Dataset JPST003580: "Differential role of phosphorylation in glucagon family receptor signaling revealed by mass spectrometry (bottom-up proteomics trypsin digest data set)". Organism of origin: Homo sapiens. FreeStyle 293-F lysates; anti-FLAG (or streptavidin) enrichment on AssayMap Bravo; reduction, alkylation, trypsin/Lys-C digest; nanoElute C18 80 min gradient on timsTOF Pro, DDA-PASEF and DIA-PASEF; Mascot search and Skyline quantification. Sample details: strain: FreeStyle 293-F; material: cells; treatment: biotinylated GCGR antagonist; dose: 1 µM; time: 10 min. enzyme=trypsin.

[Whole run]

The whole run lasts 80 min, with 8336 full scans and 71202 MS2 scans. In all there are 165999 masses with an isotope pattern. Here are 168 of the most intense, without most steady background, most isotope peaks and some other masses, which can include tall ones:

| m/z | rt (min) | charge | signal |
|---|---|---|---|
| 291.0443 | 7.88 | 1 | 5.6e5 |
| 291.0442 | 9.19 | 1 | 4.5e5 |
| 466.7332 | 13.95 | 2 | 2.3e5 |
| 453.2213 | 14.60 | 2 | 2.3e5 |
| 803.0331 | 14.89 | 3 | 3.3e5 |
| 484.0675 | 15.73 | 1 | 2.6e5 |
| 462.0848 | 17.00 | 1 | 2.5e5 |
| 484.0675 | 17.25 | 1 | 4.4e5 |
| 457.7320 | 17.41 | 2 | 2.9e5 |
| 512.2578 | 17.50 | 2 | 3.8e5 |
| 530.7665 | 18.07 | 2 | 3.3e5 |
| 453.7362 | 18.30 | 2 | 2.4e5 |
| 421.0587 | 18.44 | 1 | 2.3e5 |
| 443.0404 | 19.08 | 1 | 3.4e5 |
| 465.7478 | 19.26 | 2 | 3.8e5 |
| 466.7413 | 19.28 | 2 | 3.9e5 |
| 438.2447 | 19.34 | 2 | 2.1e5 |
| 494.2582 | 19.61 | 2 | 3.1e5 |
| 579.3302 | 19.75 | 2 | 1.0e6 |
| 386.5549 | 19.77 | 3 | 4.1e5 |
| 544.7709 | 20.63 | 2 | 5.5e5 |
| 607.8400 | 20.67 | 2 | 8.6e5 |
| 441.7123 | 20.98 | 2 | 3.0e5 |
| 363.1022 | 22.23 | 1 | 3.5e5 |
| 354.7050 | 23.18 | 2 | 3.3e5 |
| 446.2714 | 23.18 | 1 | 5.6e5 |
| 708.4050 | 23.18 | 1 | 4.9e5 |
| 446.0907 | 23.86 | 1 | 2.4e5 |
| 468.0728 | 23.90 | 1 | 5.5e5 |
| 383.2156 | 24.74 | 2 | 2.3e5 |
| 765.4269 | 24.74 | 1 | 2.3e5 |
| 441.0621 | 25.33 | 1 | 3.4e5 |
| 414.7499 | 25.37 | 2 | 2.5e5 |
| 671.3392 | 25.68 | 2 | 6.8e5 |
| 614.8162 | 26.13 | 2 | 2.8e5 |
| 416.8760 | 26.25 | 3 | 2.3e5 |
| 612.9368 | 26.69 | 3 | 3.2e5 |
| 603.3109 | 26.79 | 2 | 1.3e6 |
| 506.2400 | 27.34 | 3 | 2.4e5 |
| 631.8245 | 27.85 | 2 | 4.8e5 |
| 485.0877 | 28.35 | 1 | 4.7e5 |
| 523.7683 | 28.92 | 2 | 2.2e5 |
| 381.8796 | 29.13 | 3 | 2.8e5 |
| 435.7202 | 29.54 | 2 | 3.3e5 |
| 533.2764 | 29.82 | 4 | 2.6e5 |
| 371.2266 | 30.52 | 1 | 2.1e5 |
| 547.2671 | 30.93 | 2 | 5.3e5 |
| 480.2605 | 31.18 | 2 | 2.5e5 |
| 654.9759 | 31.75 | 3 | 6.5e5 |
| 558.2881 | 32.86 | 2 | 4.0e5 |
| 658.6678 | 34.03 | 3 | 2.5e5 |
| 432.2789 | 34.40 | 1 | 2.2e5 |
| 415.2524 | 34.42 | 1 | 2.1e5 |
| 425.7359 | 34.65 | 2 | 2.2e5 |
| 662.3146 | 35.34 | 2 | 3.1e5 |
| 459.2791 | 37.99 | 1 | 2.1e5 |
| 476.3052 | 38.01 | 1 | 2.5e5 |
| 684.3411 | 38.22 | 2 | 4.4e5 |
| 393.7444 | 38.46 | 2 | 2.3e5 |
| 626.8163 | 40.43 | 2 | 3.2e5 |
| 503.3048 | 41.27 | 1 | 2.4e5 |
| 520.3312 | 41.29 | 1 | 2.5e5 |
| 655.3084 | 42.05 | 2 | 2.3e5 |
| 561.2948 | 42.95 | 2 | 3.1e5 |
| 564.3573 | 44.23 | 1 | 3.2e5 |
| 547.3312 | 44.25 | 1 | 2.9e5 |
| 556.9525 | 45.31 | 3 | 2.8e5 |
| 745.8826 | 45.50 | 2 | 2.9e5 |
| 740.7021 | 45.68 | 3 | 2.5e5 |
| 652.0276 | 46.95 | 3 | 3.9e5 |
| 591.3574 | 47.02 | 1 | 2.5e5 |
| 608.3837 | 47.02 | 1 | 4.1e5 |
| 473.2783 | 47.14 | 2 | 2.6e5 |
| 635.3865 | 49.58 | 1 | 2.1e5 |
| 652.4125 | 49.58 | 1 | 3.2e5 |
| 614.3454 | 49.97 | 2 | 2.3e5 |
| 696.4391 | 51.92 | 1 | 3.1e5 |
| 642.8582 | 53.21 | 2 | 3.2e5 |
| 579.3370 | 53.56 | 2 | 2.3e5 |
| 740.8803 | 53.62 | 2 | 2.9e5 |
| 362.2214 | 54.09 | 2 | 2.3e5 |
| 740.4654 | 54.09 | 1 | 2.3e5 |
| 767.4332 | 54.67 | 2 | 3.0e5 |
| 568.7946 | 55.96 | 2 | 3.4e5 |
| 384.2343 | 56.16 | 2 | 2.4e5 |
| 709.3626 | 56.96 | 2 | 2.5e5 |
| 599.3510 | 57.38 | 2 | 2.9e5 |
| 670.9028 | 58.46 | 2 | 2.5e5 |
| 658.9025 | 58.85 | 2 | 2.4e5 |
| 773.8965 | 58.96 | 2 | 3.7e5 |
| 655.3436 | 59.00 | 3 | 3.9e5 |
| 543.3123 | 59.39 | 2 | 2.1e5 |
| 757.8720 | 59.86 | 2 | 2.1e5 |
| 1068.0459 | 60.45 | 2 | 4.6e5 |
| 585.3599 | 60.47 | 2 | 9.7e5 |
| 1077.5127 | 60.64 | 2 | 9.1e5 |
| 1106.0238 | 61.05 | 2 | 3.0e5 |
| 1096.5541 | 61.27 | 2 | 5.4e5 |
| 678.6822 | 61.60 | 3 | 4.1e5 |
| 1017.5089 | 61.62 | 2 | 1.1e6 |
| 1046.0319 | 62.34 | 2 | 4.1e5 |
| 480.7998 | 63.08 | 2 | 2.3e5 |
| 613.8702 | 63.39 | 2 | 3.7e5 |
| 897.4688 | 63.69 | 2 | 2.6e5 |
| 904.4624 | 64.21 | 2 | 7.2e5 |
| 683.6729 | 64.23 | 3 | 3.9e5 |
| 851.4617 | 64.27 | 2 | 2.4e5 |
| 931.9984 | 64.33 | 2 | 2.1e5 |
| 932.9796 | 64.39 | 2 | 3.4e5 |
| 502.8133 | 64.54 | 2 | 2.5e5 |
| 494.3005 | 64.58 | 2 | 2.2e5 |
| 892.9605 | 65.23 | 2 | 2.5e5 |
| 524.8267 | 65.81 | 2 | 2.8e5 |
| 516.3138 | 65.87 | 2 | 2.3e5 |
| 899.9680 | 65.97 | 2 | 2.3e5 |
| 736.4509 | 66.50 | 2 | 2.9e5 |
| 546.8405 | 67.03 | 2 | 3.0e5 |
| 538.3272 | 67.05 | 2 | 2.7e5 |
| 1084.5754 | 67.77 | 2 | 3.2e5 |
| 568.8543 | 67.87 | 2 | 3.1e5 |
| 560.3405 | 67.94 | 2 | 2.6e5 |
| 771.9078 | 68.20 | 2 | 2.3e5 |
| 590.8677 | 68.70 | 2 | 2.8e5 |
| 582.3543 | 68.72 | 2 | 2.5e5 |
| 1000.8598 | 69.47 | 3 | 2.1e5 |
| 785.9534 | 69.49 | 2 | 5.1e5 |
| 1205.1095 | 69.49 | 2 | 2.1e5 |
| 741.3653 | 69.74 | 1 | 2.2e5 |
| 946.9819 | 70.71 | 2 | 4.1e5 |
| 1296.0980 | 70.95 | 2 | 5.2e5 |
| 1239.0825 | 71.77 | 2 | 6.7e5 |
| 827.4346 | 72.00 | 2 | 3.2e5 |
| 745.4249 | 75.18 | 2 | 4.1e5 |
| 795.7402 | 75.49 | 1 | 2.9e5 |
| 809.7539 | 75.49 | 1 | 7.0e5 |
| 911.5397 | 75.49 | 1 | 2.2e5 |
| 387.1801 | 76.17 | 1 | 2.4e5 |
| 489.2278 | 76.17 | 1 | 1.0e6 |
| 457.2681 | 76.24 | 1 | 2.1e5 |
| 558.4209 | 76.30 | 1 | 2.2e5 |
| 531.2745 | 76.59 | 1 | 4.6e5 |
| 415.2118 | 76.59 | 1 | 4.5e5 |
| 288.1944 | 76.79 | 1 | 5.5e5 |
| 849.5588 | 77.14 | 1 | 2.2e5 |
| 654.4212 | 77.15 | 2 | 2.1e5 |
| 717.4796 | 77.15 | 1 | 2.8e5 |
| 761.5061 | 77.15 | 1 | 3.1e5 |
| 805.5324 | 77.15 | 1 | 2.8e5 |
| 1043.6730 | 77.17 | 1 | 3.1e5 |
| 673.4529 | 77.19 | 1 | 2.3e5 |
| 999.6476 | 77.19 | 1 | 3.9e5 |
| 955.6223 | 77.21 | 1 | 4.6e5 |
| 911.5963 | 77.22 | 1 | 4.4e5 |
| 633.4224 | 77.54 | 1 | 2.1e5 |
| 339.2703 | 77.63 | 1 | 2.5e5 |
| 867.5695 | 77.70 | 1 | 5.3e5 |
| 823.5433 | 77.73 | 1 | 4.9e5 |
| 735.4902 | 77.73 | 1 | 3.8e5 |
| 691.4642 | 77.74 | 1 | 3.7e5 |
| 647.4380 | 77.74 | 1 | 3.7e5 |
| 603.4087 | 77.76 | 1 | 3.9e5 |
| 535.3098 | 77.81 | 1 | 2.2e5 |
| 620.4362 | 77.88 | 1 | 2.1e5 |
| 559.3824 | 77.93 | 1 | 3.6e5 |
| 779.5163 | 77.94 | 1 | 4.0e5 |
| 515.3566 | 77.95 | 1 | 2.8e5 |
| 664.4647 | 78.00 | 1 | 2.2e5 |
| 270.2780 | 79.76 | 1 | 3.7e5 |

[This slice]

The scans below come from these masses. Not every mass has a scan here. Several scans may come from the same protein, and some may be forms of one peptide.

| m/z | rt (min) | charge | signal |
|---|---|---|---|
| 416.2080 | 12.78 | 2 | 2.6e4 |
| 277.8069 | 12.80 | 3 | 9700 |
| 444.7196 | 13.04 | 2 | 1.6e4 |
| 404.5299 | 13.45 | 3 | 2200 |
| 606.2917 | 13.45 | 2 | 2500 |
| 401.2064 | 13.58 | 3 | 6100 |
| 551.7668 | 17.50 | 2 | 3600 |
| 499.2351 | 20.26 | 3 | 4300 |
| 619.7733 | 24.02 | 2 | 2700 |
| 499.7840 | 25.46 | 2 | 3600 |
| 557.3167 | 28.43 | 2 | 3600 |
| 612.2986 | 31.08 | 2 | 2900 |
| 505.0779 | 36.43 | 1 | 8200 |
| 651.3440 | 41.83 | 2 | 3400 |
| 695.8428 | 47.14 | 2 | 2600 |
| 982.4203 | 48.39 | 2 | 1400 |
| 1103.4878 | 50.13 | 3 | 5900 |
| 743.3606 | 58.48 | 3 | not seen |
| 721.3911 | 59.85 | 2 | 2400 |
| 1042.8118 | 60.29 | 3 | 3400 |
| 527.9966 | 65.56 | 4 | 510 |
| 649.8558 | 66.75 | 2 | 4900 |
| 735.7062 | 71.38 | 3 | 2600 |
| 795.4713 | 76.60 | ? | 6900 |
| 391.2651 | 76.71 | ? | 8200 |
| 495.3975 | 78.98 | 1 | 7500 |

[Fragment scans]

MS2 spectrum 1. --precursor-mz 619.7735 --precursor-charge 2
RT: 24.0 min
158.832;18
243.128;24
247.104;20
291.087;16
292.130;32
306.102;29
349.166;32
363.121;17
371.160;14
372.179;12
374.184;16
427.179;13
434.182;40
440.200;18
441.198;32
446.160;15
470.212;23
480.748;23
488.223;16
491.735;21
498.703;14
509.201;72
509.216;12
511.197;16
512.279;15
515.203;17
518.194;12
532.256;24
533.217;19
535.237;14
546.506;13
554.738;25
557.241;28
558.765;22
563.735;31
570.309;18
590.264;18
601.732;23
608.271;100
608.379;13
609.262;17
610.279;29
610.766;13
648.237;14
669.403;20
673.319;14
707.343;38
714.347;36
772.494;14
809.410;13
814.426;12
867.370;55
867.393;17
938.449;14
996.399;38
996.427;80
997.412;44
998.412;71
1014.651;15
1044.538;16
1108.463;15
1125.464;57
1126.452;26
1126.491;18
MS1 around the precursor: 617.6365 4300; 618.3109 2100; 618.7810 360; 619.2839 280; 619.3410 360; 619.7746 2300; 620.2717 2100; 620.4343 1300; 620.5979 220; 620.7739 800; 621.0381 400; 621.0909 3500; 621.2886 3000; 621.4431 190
Peak assignments: 349.166 (y3+), 372.179 (b3+), 434.182 (y7++), 498.703 (y8++), 509.201 (y4+), 518.194 (internal-EEC[+57.0215]V), 590.264 (y5-H2O+), 608.271 (y5+), 610.766 (p-H2O++), 707.343 (y6+), 867.370 (y7+), 996.399 (y8+), 1125.464 (y9+)
Putative peptide: IEEC[+57.0215]VVC[+57.0215]SDK
Certainty: 99%

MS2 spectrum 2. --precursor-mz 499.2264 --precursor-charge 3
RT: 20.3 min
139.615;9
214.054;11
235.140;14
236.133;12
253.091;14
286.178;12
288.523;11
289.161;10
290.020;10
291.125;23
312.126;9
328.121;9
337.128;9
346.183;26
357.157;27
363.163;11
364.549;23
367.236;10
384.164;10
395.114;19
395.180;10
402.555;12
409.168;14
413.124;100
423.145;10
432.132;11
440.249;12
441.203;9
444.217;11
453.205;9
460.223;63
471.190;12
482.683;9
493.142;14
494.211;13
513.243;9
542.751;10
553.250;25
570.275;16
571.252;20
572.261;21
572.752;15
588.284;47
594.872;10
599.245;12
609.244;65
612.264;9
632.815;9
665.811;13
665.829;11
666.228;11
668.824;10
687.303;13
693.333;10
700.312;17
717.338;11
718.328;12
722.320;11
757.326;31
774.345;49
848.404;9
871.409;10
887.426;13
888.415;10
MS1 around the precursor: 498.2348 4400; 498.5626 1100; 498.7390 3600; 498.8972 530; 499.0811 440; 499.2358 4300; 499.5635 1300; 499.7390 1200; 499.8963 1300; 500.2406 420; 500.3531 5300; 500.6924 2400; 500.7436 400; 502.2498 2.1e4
Peak assignments: 253.091 (b2+), 289.161 (y2+), 346.183 (y3+), 357.157 (internal-C[+57.0215]PV), 367.236 (internal-PVLG), 395.114 (b3-H2O+), 413.124 (b3+), 444.217 (y8++), 460.223 (y4+), 571.252 (y5-NH3+), 588.284 (y5+), 609.244 (b5+), 700.312 (y6-NH3+), 717.338 (y6+), 722.320 (b6+), 757.326 (y7-NH3+), 774.345 (y7+), 887.426 (y8+)
Putative peptide: DHC[+57.0215]PVLGEQNGNR
Certainty: 99%

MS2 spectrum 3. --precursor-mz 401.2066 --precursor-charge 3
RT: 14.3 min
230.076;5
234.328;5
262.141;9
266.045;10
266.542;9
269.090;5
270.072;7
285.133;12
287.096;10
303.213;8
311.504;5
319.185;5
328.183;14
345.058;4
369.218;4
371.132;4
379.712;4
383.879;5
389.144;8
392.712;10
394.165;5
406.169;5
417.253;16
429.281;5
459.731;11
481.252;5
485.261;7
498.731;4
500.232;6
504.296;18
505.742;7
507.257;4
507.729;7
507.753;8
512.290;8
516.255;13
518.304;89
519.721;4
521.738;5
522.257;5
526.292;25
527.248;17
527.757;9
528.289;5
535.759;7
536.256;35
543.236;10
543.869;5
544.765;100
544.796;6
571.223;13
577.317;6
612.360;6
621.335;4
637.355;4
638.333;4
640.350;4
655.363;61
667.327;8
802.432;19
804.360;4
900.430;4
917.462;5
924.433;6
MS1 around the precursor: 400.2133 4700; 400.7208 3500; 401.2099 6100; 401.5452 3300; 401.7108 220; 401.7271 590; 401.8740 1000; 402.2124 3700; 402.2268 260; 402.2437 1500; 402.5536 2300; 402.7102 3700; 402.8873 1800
Peak assignments: 230.076 (internal-ND), 285.133 (internal-FH), 287.096 (internal-GND), 303.213 (y2+), 328.183 (y5++), 392.712 (y6-H2O++), 417.253 (y3+), 481.252 (internal-HTNK), 505.742 (b9-NH3++), 516.255 (y8++), 518.304 (y4+), 535.759 (y9-H2O++), 536.256 (y9-NH3++), 544.765 (y9++), 637.355 (y5-H2O+), 638.333 (y5-NH3+), 655.363 (y5+), 802.432 (y6+), 900.430 (y7-NH3+), 917.462 (y7+)
Putative peptide: LGNDFHTNKR
Certainty: 99%

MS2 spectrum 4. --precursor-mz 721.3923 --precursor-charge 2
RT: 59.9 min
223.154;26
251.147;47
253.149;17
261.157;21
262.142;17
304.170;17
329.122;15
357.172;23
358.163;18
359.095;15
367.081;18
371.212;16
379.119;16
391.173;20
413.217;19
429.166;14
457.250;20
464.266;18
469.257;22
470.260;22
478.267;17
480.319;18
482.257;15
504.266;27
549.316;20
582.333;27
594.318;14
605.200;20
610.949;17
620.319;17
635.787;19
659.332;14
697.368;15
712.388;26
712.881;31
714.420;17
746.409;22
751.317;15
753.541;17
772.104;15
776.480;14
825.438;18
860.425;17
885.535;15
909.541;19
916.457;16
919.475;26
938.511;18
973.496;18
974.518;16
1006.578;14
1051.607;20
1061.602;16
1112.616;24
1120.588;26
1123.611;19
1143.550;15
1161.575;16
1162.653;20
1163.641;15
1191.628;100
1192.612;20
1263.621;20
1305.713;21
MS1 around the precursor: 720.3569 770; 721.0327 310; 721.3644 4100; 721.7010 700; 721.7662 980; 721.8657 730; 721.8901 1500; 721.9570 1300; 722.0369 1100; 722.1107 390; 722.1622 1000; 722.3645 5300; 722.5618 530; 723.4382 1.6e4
Peak assignments: 223.154 (a2+), 251.147 (b2+), 262.142 (y2+), 358.163 (internal-IED), 413.217 (b7++), 469.257 (b4+), 470.260 (internal-IDQL), 478.267 (y8-H2O++), 504.266 (y4+), 582.333 (b5+), 697.368 (b6+), 712.388 (p-H2O++), 712.881 (p-NH3++), 825.438 (b7+), 860.425 (y7+), 938.511 (b8+), 1051.607 (b9+), 1120.588 (y9+), 1191.628 (y10+)
Putative peptide: HLAFIDQLIEDK
Certainty: 99%

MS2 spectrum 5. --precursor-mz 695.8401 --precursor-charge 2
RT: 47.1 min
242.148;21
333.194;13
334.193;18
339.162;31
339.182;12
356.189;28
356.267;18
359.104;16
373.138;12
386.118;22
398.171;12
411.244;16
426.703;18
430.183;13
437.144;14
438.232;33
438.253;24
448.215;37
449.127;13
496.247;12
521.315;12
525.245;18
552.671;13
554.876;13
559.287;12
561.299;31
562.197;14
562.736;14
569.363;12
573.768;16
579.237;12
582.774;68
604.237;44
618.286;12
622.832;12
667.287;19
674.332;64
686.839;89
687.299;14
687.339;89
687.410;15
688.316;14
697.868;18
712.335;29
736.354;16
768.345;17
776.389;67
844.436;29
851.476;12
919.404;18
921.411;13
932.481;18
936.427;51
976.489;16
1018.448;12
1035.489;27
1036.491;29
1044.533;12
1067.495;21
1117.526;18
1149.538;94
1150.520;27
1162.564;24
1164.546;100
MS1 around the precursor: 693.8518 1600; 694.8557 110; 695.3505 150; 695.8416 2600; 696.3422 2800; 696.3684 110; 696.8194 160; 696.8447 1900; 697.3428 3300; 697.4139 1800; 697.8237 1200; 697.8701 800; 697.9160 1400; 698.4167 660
Peak assignments: 242.148 (b2+), 333.194 (y2+), 339.162 (b3-NH3+), 356.189 (b3+), 438.232 (b4-NH3+), 448.215 (y3+), 561.299 (y4+), 686.839 (p-H2O++), 687.339 (p-NH3++), 776.389 (y6+), 919.404 (y7-NH3+), 936.427 (y7+), 1018.448 (y8-NH3+), 1035.489 (y8+), 1036.491 (y8+ iso1), 1149.538 (y9+)
Putative peptide: QINVC[+57.0215]SQLDWK
Certainty: 99%

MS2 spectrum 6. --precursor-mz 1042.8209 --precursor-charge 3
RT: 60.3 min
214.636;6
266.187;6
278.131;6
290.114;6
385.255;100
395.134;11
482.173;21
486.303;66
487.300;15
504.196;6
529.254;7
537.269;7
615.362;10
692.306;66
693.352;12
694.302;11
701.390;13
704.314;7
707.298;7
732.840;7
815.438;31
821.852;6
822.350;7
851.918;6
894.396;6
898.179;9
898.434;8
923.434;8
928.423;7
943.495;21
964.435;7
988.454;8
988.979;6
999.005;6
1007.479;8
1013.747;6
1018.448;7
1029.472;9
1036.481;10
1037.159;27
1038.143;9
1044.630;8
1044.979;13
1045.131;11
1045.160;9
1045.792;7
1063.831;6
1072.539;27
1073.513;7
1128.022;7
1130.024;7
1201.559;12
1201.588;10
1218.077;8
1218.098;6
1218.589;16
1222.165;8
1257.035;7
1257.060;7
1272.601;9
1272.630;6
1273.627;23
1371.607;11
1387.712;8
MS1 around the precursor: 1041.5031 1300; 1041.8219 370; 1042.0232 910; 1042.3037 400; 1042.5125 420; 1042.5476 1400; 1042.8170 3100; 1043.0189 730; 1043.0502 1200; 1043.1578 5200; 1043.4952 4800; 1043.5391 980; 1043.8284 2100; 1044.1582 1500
Peak assignments: 385.255 (y3+), 395.134 (b3+), 482.173 (b4+), 486.303 (y4+), 692.306 (b6+), 693.352 (y12++), 701.390 (y6+), 815.438 (y7+), 923.434 (y17++), 943.495 (y8+), 1037.159 (p-NH3+++), 1072.539 (y9+), 1201.588 (y10+), 1218.077 (y22++), 1218.589 (y22++ iso1), 1272.630 (y11+)
Putative peptide: YAC[+57.0215]SPLPSYLEGSGC[+57.0215]VIAEEQNSQTPLR
Certainty: 90%

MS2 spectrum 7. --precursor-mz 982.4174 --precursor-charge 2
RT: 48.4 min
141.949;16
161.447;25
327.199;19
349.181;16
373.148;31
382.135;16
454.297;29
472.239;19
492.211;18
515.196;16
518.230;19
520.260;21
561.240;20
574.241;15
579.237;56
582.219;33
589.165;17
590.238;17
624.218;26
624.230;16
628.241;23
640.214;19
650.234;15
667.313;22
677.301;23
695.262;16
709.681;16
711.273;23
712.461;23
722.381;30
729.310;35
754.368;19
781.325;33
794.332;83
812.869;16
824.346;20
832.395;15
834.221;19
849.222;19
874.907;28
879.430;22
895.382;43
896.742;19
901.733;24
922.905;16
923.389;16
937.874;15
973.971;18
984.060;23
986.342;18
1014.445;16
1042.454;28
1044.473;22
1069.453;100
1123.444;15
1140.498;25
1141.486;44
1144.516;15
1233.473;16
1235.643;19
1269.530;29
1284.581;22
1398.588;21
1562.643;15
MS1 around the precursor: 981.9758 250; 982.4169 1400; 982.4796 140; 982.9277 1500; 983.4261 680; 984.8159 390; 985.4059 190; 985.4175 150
Peak assignments: 492.211 (y4+), 579.237 (y5+), 677.301 (b6-H2O+), 781.325 (y13++), 794.332 (y7+), 824.346 (b7+), 895.382 (b8+), 1042.454 (b9+), 1069.453 (y9+), 1123.444 (y10-NH3+), 1140.498 (y10+), 1269.530 (y11+), 1284.581 (b11+), 1398.588 (y12+)
Putative peptide: ALSMYEEAFQNTSDSDR
Certainty: 99%

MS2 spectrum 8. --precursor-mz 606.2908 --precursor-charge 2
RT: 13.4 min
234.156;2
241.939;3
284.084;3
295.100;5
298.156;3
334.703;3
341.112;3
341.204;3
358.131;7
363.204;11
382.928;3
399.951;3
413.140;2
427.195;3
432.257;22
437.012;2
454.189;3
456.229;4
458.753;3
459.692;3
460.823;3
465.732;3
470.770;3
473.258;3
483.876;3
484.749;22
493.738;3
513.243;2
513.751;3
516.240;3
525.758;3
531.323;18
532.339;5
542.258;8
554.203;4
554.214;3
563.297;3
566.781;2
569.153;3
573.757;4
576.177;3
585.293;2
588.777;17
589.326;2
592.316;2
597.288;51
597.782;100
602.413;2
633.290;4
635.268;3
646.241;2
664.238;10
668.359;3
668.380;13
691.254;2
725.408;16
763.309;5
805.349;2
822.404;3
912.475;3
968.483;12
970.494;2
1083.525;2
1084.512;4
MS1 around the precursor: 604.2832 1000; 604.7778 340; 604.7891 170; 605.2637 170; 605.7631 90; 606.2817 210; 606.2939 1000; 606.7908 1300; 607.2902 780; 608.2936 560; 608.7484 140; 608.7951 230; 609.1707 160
Peak assignments: 284.084 (b3-NH3+), 341.112 (b4-NH3+), 358.131 (b4+), 363.204 (y7++), 432.257 (y4+), 484.749 (y10++), 531.323 (y5+), 542.258 (y11++), 597.288 (p-H2O++), 597.782 (p-NH3++), 664.238 (b7-NH3+), 668.380 (y6+), 725.408 (y7+), 763.309 (b8-NH3+), 968.483 (y10+), 1083.525 (y11+)
Putative peptide: QDGGEGHVGTVR
Certainty: 99%

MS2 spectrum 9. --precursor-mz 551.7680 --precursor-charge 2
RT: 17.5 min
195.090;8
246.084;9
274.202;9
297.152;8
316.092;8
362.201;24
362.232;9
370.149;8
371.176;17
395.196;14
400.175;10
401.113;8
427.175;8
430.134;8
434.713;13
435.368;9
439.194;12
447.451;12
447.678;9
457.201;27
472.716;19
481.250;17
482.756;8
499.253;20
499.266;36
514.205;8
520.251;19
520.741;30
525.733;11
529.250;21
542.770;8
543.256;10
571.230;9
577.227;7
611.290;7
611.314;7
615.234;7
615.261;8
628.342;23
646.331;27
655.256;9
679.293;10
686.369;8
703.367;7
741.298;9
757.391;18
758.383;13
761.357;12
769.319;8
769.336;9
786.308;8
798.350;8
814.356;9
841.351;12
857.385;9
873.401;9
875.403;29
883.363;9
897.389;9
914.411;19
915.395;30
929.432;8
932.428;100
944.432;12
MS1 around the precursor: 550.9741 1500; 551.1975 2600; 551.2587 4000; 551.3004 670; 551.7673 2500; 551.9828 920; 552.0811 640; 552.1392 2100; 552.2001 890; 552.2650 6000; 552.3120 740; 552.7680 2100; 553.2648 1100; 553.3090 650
Peak assignments: -
Putative peptide: unknown

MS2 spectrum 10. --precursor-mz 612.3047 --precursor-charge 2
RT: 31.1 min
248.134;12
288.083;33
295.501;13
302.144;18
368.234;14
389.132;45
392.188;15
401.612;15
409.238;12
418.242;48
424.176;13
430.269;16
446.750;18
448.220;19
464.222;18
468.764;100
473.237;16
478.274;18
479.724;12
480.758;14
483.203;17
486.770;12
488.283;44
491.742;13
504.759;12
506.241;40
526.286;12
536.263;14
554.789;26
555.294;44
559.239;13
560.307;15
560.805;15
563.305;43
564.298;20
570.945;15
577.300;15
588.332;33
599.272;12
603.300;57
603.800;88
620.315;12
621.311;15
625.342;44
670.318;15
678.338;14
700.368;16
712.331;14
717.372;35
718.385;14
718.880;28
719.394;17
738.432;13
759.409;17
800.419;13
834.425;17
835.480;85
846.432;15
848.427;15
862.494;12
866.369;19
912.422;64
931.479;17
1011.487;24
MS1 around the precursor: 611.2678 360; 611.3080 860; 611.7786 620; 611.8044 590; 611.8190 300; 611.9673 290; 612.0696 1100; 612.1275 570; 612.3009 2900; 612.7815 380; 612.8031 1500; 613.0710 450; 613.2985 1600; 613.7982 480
Peak assignments: 288.083 (b3+), 389.132 (b4+), 409.238 (y7-H2O++), 418.242 (y7++), 424.176 (b8-H2O++), 468.764 (y8++), 488.283 (y4+), 526.286 (y9++), 554.789 (y10++), 599.272 (b6+), 603.300 (p-H2O++), 603.800 (p-NH3++), 625.342 (y5+), 738.432 (y6+), 835.480 (y7+)
Putative peptide: DGDTPLHEALR
Certainty: 99%

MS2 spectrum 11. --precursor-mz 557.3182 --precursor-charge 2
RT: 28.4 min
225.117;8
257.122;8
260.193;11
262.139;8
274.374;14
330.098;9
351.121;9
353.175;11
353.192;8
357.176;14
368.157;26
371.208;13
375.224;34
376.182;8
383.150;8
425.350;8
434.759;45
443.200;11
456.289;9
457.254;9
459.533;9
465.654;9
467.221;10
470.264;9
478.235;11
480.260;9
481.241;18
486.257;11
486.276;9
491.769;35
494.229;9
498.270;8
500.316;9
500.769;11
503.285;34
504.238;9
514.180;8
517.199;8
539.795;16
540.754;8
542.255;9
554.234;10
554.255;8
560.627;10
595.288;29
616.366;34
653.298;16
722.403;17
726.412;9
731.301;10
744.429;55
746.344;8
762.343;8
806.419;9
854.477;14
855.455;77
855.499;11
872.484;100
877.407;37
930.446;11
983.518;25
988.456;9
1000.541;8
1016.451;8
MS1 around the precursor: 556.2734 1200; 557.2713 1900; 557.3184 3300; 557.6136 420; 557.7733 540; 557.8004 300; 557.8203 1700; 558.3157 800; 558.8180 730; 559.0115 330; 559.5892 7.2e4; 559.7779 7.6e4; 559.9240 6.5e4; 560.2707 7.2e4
Peak assignments: 257.122 (internal-QQ), 260.193 (y2+), 357.176 (internal-LQD), 375.224 (y3+), 470.264 (internal-LQDI), 480.260 (b4-H2O+), 481.241 (b4-NH3+), 486.257 (y4-NH3+), 491.769 (y8-H2O++), 498.270 (b4+), 500.769 (y8++), 503.285 (y4+), 616.366 (y5+), 726.412 (y6-H2O+), 744.429 (y6+), 854.477 (y7-H2O+), 855.455 (y7-NH3+), 872.484 (y7+), 983.518 (y8-NH3+), 1000.541 (y8+)
Putative peptide: LQQQLQDIK
Certainty: 99%

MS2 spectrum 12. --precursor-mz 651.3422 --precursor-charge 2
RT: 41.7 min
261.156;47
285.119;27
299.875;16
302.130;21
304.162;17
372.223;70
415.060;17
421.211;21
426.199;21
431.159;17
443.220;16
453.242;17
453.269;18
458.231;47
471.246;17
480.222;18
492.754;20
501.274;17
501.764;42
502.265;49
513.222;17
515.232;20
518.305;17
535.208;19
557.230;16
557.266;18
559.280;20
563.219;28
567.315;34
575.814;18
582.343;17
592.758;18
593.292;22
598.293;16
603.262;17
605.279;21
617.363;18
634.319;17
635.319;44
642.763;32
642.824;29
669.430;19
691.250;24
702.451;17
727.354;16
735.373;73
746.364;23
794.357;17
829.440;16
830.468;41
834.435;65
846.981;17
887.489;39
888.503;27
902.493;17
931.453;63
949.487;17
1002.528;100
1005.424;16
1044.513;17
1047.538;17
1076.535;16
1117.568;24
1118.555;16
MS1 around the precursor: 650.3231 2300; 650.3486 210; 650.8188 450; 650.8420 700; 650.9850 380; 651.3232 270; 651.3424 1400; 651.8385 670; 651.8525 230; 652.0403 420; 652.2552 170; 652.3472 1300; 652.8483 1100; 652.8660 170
Peak assignments: 372.223 (y4+), 453.242 (y9++), 492.754 (y10-H2O++), 501.764 (y10++), 502.265 (y5-NH3+), 559.280 (y11++), 567.315 (b6+), 634.319 (y6+), 642.824 (p-NH3++), 735.373 (y7+), 834.435 (y8+), 1002.528 (y10+), 1117.568 (y11+)
Putative peptide: LADPAVTDFPAGK
Certainty: 99%

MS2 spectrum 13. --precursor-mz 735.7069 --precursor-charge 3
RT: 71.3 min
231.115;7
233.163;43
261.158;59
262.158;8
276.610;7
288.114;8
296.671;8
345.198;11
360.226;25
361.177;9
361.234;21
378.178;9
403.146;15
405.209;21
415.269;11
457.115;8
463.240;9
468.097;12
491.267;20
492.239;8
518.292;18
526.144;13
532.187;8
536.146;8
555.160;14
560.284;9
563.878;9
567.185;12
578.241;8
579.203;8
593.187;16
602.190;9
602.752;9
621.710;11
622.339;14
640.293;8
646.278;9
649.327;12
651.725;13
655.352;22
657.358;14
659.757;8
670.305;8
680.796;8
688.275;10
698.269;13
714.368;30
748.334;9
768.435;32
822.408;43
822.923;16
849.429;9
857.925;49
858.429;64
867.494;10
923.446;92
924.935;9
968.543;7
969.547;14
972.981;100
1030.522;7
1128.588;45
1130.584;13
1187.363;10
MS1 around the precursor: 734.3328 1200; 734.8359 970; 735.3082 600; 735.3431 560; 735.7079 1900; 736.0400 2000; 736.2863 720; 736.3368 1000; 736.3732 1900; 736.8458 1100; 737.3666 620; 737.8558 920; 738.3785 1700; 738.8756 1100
Peak assignments: 231.115 (internal-VM), 233.163 (a2+), 261.158 (b2+), 360.226 (b3+), 403.146 (internal-ASED), 405.209 (y3+), 491.267 (b4+), 518.292 (y4+), 649.327 (b6+), 655.352 (y5+), 714.368 (y12++), 768.435 (y6+), 822.408 (y14++), 857.925 (y15++), 858.429 (y15++ iso1), 867.494 (y7+), 923.446 (y16++), 968.543 (y8+), 972.981 (y17++), 1128.588 (y9+)
Putative peptide: FLVMASEDALC[+57.0215]TVLHLTER
Certainty: 99%

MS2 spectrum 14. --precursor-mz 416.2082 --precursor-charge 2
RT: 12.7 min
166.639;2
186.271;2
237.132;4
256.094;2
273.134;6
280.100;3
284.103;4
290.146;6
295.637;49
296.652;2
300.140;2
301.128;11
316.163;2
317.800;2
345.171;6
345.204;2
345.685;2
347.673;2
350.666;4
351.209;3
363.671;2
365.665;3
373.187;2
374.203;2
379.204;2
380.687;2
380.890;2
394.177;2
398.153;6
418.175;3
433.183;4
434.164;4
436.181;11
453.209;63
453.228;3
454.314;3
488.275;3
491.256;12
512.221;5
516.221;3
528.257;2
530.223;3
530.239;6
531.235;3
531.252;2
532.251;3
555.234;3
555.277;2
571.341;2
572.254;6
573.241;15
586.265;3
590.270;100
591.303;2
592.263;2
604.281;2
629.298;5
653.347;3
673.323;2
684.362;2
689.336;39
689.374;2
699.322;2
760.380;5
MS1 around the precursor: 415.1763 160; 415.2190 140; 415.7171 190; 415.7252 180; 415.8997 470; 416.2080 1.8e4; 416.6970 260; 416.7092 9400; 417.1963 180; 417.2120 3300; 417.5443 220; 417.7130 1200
Peak assignments: 237.132 (internal-VH), 273.134 (internal-HY-CO), 290.146 (y2+), 295.637 (y4++), 301.128 (internal-HY), 345.171 (y5++), 379.204 (b4+), 380.687 (y6++), 436.181 (y3-NH3+), 453.209 (y3+), 572.254 (y4-H2O+), 573.241 (y4-NH3+), 590.270 (y4+), 689.336 (y5+), 760.380 (y6+)
Putative peptide: AAVHYDR
Certainty: 99%

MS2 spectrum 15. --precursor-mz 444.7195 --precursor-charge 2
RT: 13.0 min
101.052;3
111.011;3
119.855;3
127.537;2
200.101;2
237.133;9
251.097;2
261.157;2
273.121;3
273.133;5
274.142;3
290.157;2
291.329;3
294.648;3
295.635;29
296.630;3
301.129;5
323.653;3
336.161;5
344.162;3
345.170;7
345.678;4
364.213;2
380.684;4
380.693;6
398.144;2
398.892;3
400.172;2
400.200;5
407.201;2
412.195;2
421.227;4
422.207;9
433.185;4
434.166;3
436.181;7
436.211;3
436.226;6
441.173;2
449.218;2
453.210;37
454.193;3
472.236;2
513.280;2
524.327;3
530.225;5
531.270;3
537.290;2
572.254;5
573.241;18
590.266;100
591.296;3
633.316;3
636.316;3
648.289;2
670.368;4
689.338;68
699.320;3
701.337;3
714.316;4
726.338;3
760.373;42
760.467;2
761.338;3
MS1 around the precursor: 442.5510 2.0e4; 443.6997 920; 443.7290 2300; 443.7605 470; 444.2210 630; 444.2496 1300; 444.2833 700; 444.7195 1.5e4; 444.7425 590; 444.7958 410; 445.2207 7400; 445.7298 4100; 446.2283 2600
Compared with scan 14, this peptide measures about 57.02 Da heavier. Shared peaks include scan 14's y3+, y4+, y4++, y5+, y5++, y6+ and y6++. Moved by the same mass: that scan's b4+ to 436.226.
Peak assignments: 200.101 (b2+), 237.133 (internal-VH), 273.121 (y2-NH3+), 273.133 (internal-HY-CO), 295.635 (y4++), 301.129 (internal-HY), 336.161 (y5-H2O++), 345.170 (y5++), 380.693 (y6++), 436.181 (y3-NH3+), 436.211 (p-NH3++), 436.226 (b4+), 453.210 (y3+), 572.254 (y4-H2O+), 573.241 (y4-NH3+), 590.266 (y4+), 689.338 (y5+), 714.316 (b6+), 760.373 (y6+)
Putative peptide: [+57.0215]-AAVHYDR
Certainty: 85%
Could also be: something unlisted (15%)

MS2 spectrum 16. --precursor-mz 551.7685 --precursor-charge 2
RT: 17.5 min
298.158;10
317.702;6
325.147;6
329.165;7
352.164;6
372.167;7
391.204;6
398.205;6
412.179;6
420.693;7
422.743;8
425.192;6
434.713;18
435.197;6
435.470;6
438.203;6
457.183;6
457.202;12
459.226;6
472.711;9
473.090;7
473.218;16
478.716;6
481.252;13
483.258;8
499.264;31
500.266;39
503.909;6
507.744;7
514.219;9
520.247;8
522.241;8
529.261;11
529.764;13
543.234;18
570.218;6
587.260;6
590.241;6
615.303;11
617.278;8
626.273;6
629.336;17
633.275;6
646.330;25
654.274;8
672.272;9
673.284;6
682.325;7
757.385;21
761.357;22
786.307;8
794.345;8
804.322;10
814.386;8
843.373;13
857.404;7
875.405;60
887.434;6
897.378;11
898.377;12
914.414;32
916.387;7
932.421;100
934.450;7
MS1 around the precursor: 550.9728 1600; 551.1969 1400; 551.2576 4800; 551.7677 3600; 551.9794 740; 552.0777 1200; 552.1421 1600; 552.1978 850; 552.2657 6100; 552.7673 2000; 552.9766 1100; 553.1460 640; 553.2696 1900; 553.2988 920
Peak assignments: 325.147 (b3-NH3+), 438.203 (y7++), 457.202 (b4+), 478.716 (b8++), 481.252 (y4-H2O+), 499.264 (y4+), 646.330 (y5+), 761.357 (y6+), 875.405 (y7+), 914.414 (y8-H2O+), 932.421 (y8+)
Putative peptide: [+57.0215]-LGNDFHTNK
Certainty: 85%
Could also be: something unlisted (15%)

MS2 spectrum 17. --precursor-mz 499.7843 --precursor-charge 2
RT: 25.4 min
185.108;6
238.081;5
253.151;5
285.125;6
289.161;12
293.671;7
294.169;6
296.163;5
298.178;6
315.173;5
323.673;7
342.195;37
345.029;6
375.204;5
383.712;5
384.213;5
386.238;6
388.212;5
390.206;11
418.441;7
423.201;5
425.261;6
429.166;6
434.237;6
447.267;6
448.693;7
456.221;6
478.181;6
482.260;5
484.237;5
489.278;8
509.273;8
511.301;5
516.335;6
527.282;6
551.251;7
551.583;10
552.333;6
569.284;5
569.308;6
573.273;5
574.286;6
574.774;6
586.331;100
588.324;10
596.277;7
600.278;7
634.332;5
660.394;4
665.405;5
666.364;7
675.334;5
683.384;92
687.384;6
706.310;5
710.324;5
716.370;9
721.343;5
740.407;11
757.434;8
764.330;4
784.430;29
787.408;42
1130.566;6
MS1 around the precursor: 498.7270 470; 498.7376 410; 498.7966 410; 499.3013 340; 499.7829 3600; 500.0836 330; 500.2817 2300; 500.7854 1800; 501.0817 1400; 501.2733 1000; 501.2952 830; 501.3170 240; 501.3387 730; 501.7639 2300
Peak assignments: 293.671 (y5++), 298.178 (b3-H2O+), 342.195 (y6++), 383.712 (y7-H2O++), 390.206 (y3+), 434.237 (y8-H2O++), 489.278 (y4+), 509.273 (internal-PPVNT), 569.308 (y5-NH3+), 586.331 (y5+), 683.384 (y6+), 784.430 (y7+)
Putative peptide: LTTPPVNTR
Certainty: 99%

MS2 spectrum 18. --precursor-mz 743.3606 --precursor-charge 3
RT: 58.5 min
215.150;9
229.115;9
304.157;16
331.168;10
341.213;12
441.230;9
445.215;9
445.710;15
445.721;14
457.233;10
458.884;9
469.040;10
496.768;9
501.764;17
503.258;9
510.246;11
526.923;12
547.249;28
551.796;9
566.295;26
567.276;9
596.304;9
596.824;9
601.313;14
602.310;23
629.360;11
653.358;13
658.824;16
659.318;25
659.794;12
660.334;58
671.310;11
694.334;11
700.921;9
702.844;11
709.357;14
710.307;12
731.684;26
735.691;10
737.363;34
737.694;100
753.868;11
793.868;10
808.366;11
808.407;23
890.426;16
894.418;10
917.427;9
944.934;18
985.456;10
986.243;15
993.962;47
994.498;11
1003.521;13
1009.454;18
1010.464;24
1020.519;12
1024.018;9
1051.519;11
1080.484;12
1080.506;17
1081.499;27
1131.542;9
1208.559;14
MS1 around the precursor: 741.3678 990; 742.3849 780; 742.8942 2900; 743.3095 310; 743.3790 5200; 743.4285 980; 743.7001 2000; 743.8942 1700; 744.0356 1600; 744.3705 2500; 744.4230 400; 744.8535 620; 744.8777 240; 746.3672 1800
Peak assignments: 304.157 (y2+), 341.213 (b3+), 445.215 (b7-H2O++), 445.710 (b7-NH3++), 501.764 (b8-H2O++), 547.249 (y4+), 601.313 (b10-H2O++), 658.824 (b11-H2O++), 659.318 (b11-NH3++), 660.334 (y5+), 702.844 (b12-NH3++), 737.363 (p-H2O+++), 737.694 (p-NH3+++), 793.868 (y13++), 890.426 (b7-NH3+), 894.418 (y7+), 985.456 (y16-NH3++), 993.962 (y16++), 1009.454 (y8+), 1020.519 (b8+), 1080.506 (y9+), 1131.542 (b9-NH3+), 1208.559 (y10+)
Putative peptide: QLVDWHQLQADSFIQDER
Certainty: 99%

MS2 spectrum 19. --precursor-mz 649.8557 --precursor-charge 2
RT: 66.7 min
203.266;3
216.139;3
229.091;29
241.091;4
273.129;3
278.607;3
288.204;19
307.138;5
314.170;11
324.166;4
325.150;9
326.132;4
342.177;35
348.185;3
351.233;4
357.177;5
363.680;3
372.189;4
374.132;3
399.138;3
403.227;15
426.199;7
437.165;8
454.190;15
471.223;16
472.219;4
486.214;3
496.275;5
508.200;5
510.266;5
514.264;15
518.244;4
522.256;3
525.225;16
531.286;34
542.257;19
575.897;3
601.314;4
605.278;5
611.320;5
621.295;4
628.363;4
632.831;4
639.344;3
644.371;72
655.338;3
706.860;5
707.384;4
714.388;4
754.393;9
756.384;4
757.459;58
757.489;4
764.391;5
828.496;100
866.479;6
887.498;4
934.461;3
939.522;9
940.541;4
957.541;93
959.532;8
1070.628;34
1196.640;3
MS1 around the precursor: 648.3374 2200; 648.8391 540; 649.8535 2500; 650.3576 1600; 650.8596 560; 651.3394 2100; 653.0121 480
Peak assignments: 229.091 (b2+), 288.204 (y2+), 314.170 (internal-LEA), 324.166 (b3-H2O+), 325.150 (b3-NH3+), 342.177 (b3+), 357.177 (internal-NLE), 403.227 (y3+), 454.190 (b4-NH3+), 471.223 (b4+), 514.264 (y4-NH3+), 525.225 (b5-NH3+), 531.286 (y4+), 542.257 (b5+), 644.371 (y5+), 655.338 (b6+), 757.459 (y6+), 828.496 (y7+), 939.522 (y8-H2O+), 957.541 (y8+), 1070.628 (y9+)
Putative peptide: NNLEALLQDLR
Certainty: 99%

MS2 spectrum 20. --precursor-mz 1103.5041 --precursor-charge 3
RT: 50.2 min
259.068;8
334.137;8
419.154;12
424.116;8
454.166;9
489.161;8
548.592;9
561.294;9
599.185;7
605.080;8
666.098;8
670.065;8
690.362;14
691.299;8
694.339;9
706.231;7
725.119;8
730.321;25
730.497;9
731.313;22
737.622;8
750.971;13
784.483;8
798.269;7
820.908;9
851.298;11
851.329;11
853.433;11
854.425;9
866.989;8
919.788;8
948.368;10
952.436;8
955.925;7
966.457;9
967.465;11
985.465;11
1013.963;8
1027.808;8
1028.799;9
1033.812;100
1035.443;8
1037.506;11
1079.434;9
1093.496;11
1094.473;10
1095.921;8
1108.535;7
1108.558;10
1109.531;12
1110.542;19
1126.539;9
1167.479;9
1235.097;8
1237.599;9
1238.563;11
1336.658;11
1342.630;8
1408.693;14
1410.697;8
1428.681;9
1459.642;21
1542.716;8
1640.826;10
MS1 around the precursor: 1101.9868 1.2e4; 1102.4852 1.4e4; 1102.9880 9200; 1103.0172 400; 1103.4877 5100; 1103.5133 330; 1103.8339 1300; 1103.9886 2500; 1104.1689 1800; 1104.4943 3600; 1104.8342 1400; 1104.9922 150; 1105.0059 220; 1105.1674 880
Peak assignments: -
Putative peptide: no confident match

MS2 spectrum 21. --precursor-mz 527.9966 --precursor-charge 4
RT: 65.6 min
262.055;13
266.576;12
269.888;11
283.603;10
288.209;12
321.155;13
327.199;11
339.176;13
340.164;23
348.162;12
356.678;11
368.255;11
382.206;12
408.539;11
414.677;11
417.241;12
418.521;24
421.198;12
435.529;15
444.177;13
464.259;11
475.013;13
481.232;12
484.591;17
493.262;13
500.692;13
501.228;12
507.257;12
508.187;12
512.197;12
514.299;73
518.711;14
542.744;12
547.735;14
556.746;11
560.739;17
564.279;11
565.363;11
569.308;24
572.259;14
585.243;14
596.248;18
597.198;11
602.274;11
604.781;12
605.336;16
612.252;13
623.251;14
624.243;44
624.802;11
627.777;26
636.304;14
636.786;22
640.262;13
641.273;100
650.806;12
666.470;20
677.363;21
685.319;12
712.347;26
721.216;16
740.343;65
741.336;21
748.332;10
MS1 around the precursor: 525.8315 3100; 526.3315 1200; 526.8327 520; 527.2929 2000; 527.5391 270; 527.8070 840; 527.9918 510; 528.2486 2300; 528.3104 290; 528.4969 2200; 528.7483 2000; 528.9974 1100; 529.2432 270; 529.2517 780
Peak assignments: -
Putative peptide: unidentified

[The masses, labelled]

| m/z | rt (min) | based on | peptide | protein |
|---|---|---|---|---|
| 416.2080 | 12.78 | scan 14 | AAVHYDR | ALYREF |
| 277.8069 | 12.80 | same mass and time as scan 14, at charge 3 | AAVHYDR | ALYREF |
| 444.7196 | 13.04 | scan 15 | [+57.0215]-AAVHYDR | ALYREF |
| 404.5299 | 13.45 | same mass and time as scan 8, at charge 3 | QDGGEGHVGTVR | MIB1 |
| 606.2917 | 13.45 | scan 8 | QDGGEGHVGTVR | MIB1 |
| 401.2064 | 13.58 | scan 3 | LGNDFHTNKR | RPS17 |
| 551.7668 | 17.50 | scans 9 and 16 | [+57.0215]-LGNDFHTNK | RPS17 |
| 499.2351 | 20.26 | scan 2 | DHC[+57.0215]PVLGEQNGNR | MIB1 |
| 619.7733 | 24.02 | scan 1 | IEEC[+57.0215]VVC[+57.0215]SDK | MIB1 |
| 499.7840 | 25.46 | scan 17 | LTTPPVNTR | GCN1 |
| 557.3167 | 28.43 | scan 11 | LQQQLQDIK | MIB1 |
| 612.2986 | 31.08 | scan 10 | DGDTPLHEALR | MIB1 |
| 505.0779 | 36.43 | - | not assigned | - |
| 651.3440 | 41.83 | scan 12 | LADPAVTDFPAGK | ZNF346 |
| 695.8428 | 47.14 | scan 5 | QINVC[+57.0215]SQLDWK | NUP98 |
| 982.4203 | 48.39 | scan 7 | ALSMYEEAFQNTSDSDR | NUP98 |
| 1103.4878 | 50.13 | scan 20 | not assigned | - |
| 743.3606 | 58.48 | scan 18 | QLVDWHQLQADSFIQDER | NUP98 |
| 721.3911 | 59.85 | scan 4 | HLAFIDQLIEDK | CEP131 |
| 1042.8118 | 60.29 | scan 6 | YAC[+57.0215]SPLPSYLEGSGC[+57.0215]VIAEEQNSQTPLR | NUP98 |
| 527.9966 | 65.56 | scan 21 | not assigned | - |
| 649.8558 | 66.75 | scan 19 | NNLEALLQDLR | VRK3 |
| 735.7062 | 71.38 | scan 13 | FLVMASEDALC[+57.0215]TVLHLTER | GCN1 |
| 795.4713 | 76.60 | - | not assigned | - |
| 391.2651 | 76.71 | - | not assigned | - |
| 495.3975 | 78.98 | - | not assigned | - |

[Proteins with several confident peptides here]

- Scans 1, 2, 8, 10 and 11: 5 peptides of E3 ubiquitin-protein ligase MIB1 (MIB1, Q86YT6). These scans cover residues 29-40, 229-241, 698-708, 863-872 and 950-958 of its 1006 residues.
- Scans 3 and 16: 2 peptides of Small ribosomal subunit protein eS17 (RPS17, P08708). These scans cover residues 24-33 of its 135 residues.
- Scans 5, 6, 7 and 18: 4 peptides of Nuclear pore complex protein Nup98-Nup96 (NUP98, P52948). These scans cover residues 1378-1395, 1415-1425 and 1445-1489 of its 1817 residues.
- Scans 13 and 17: 2 peptides of Stalled ribosome sensor GCN1 (GCN1, Q92616). These scans cover residues 530-548 and 2084-2092 of its 2671 residues.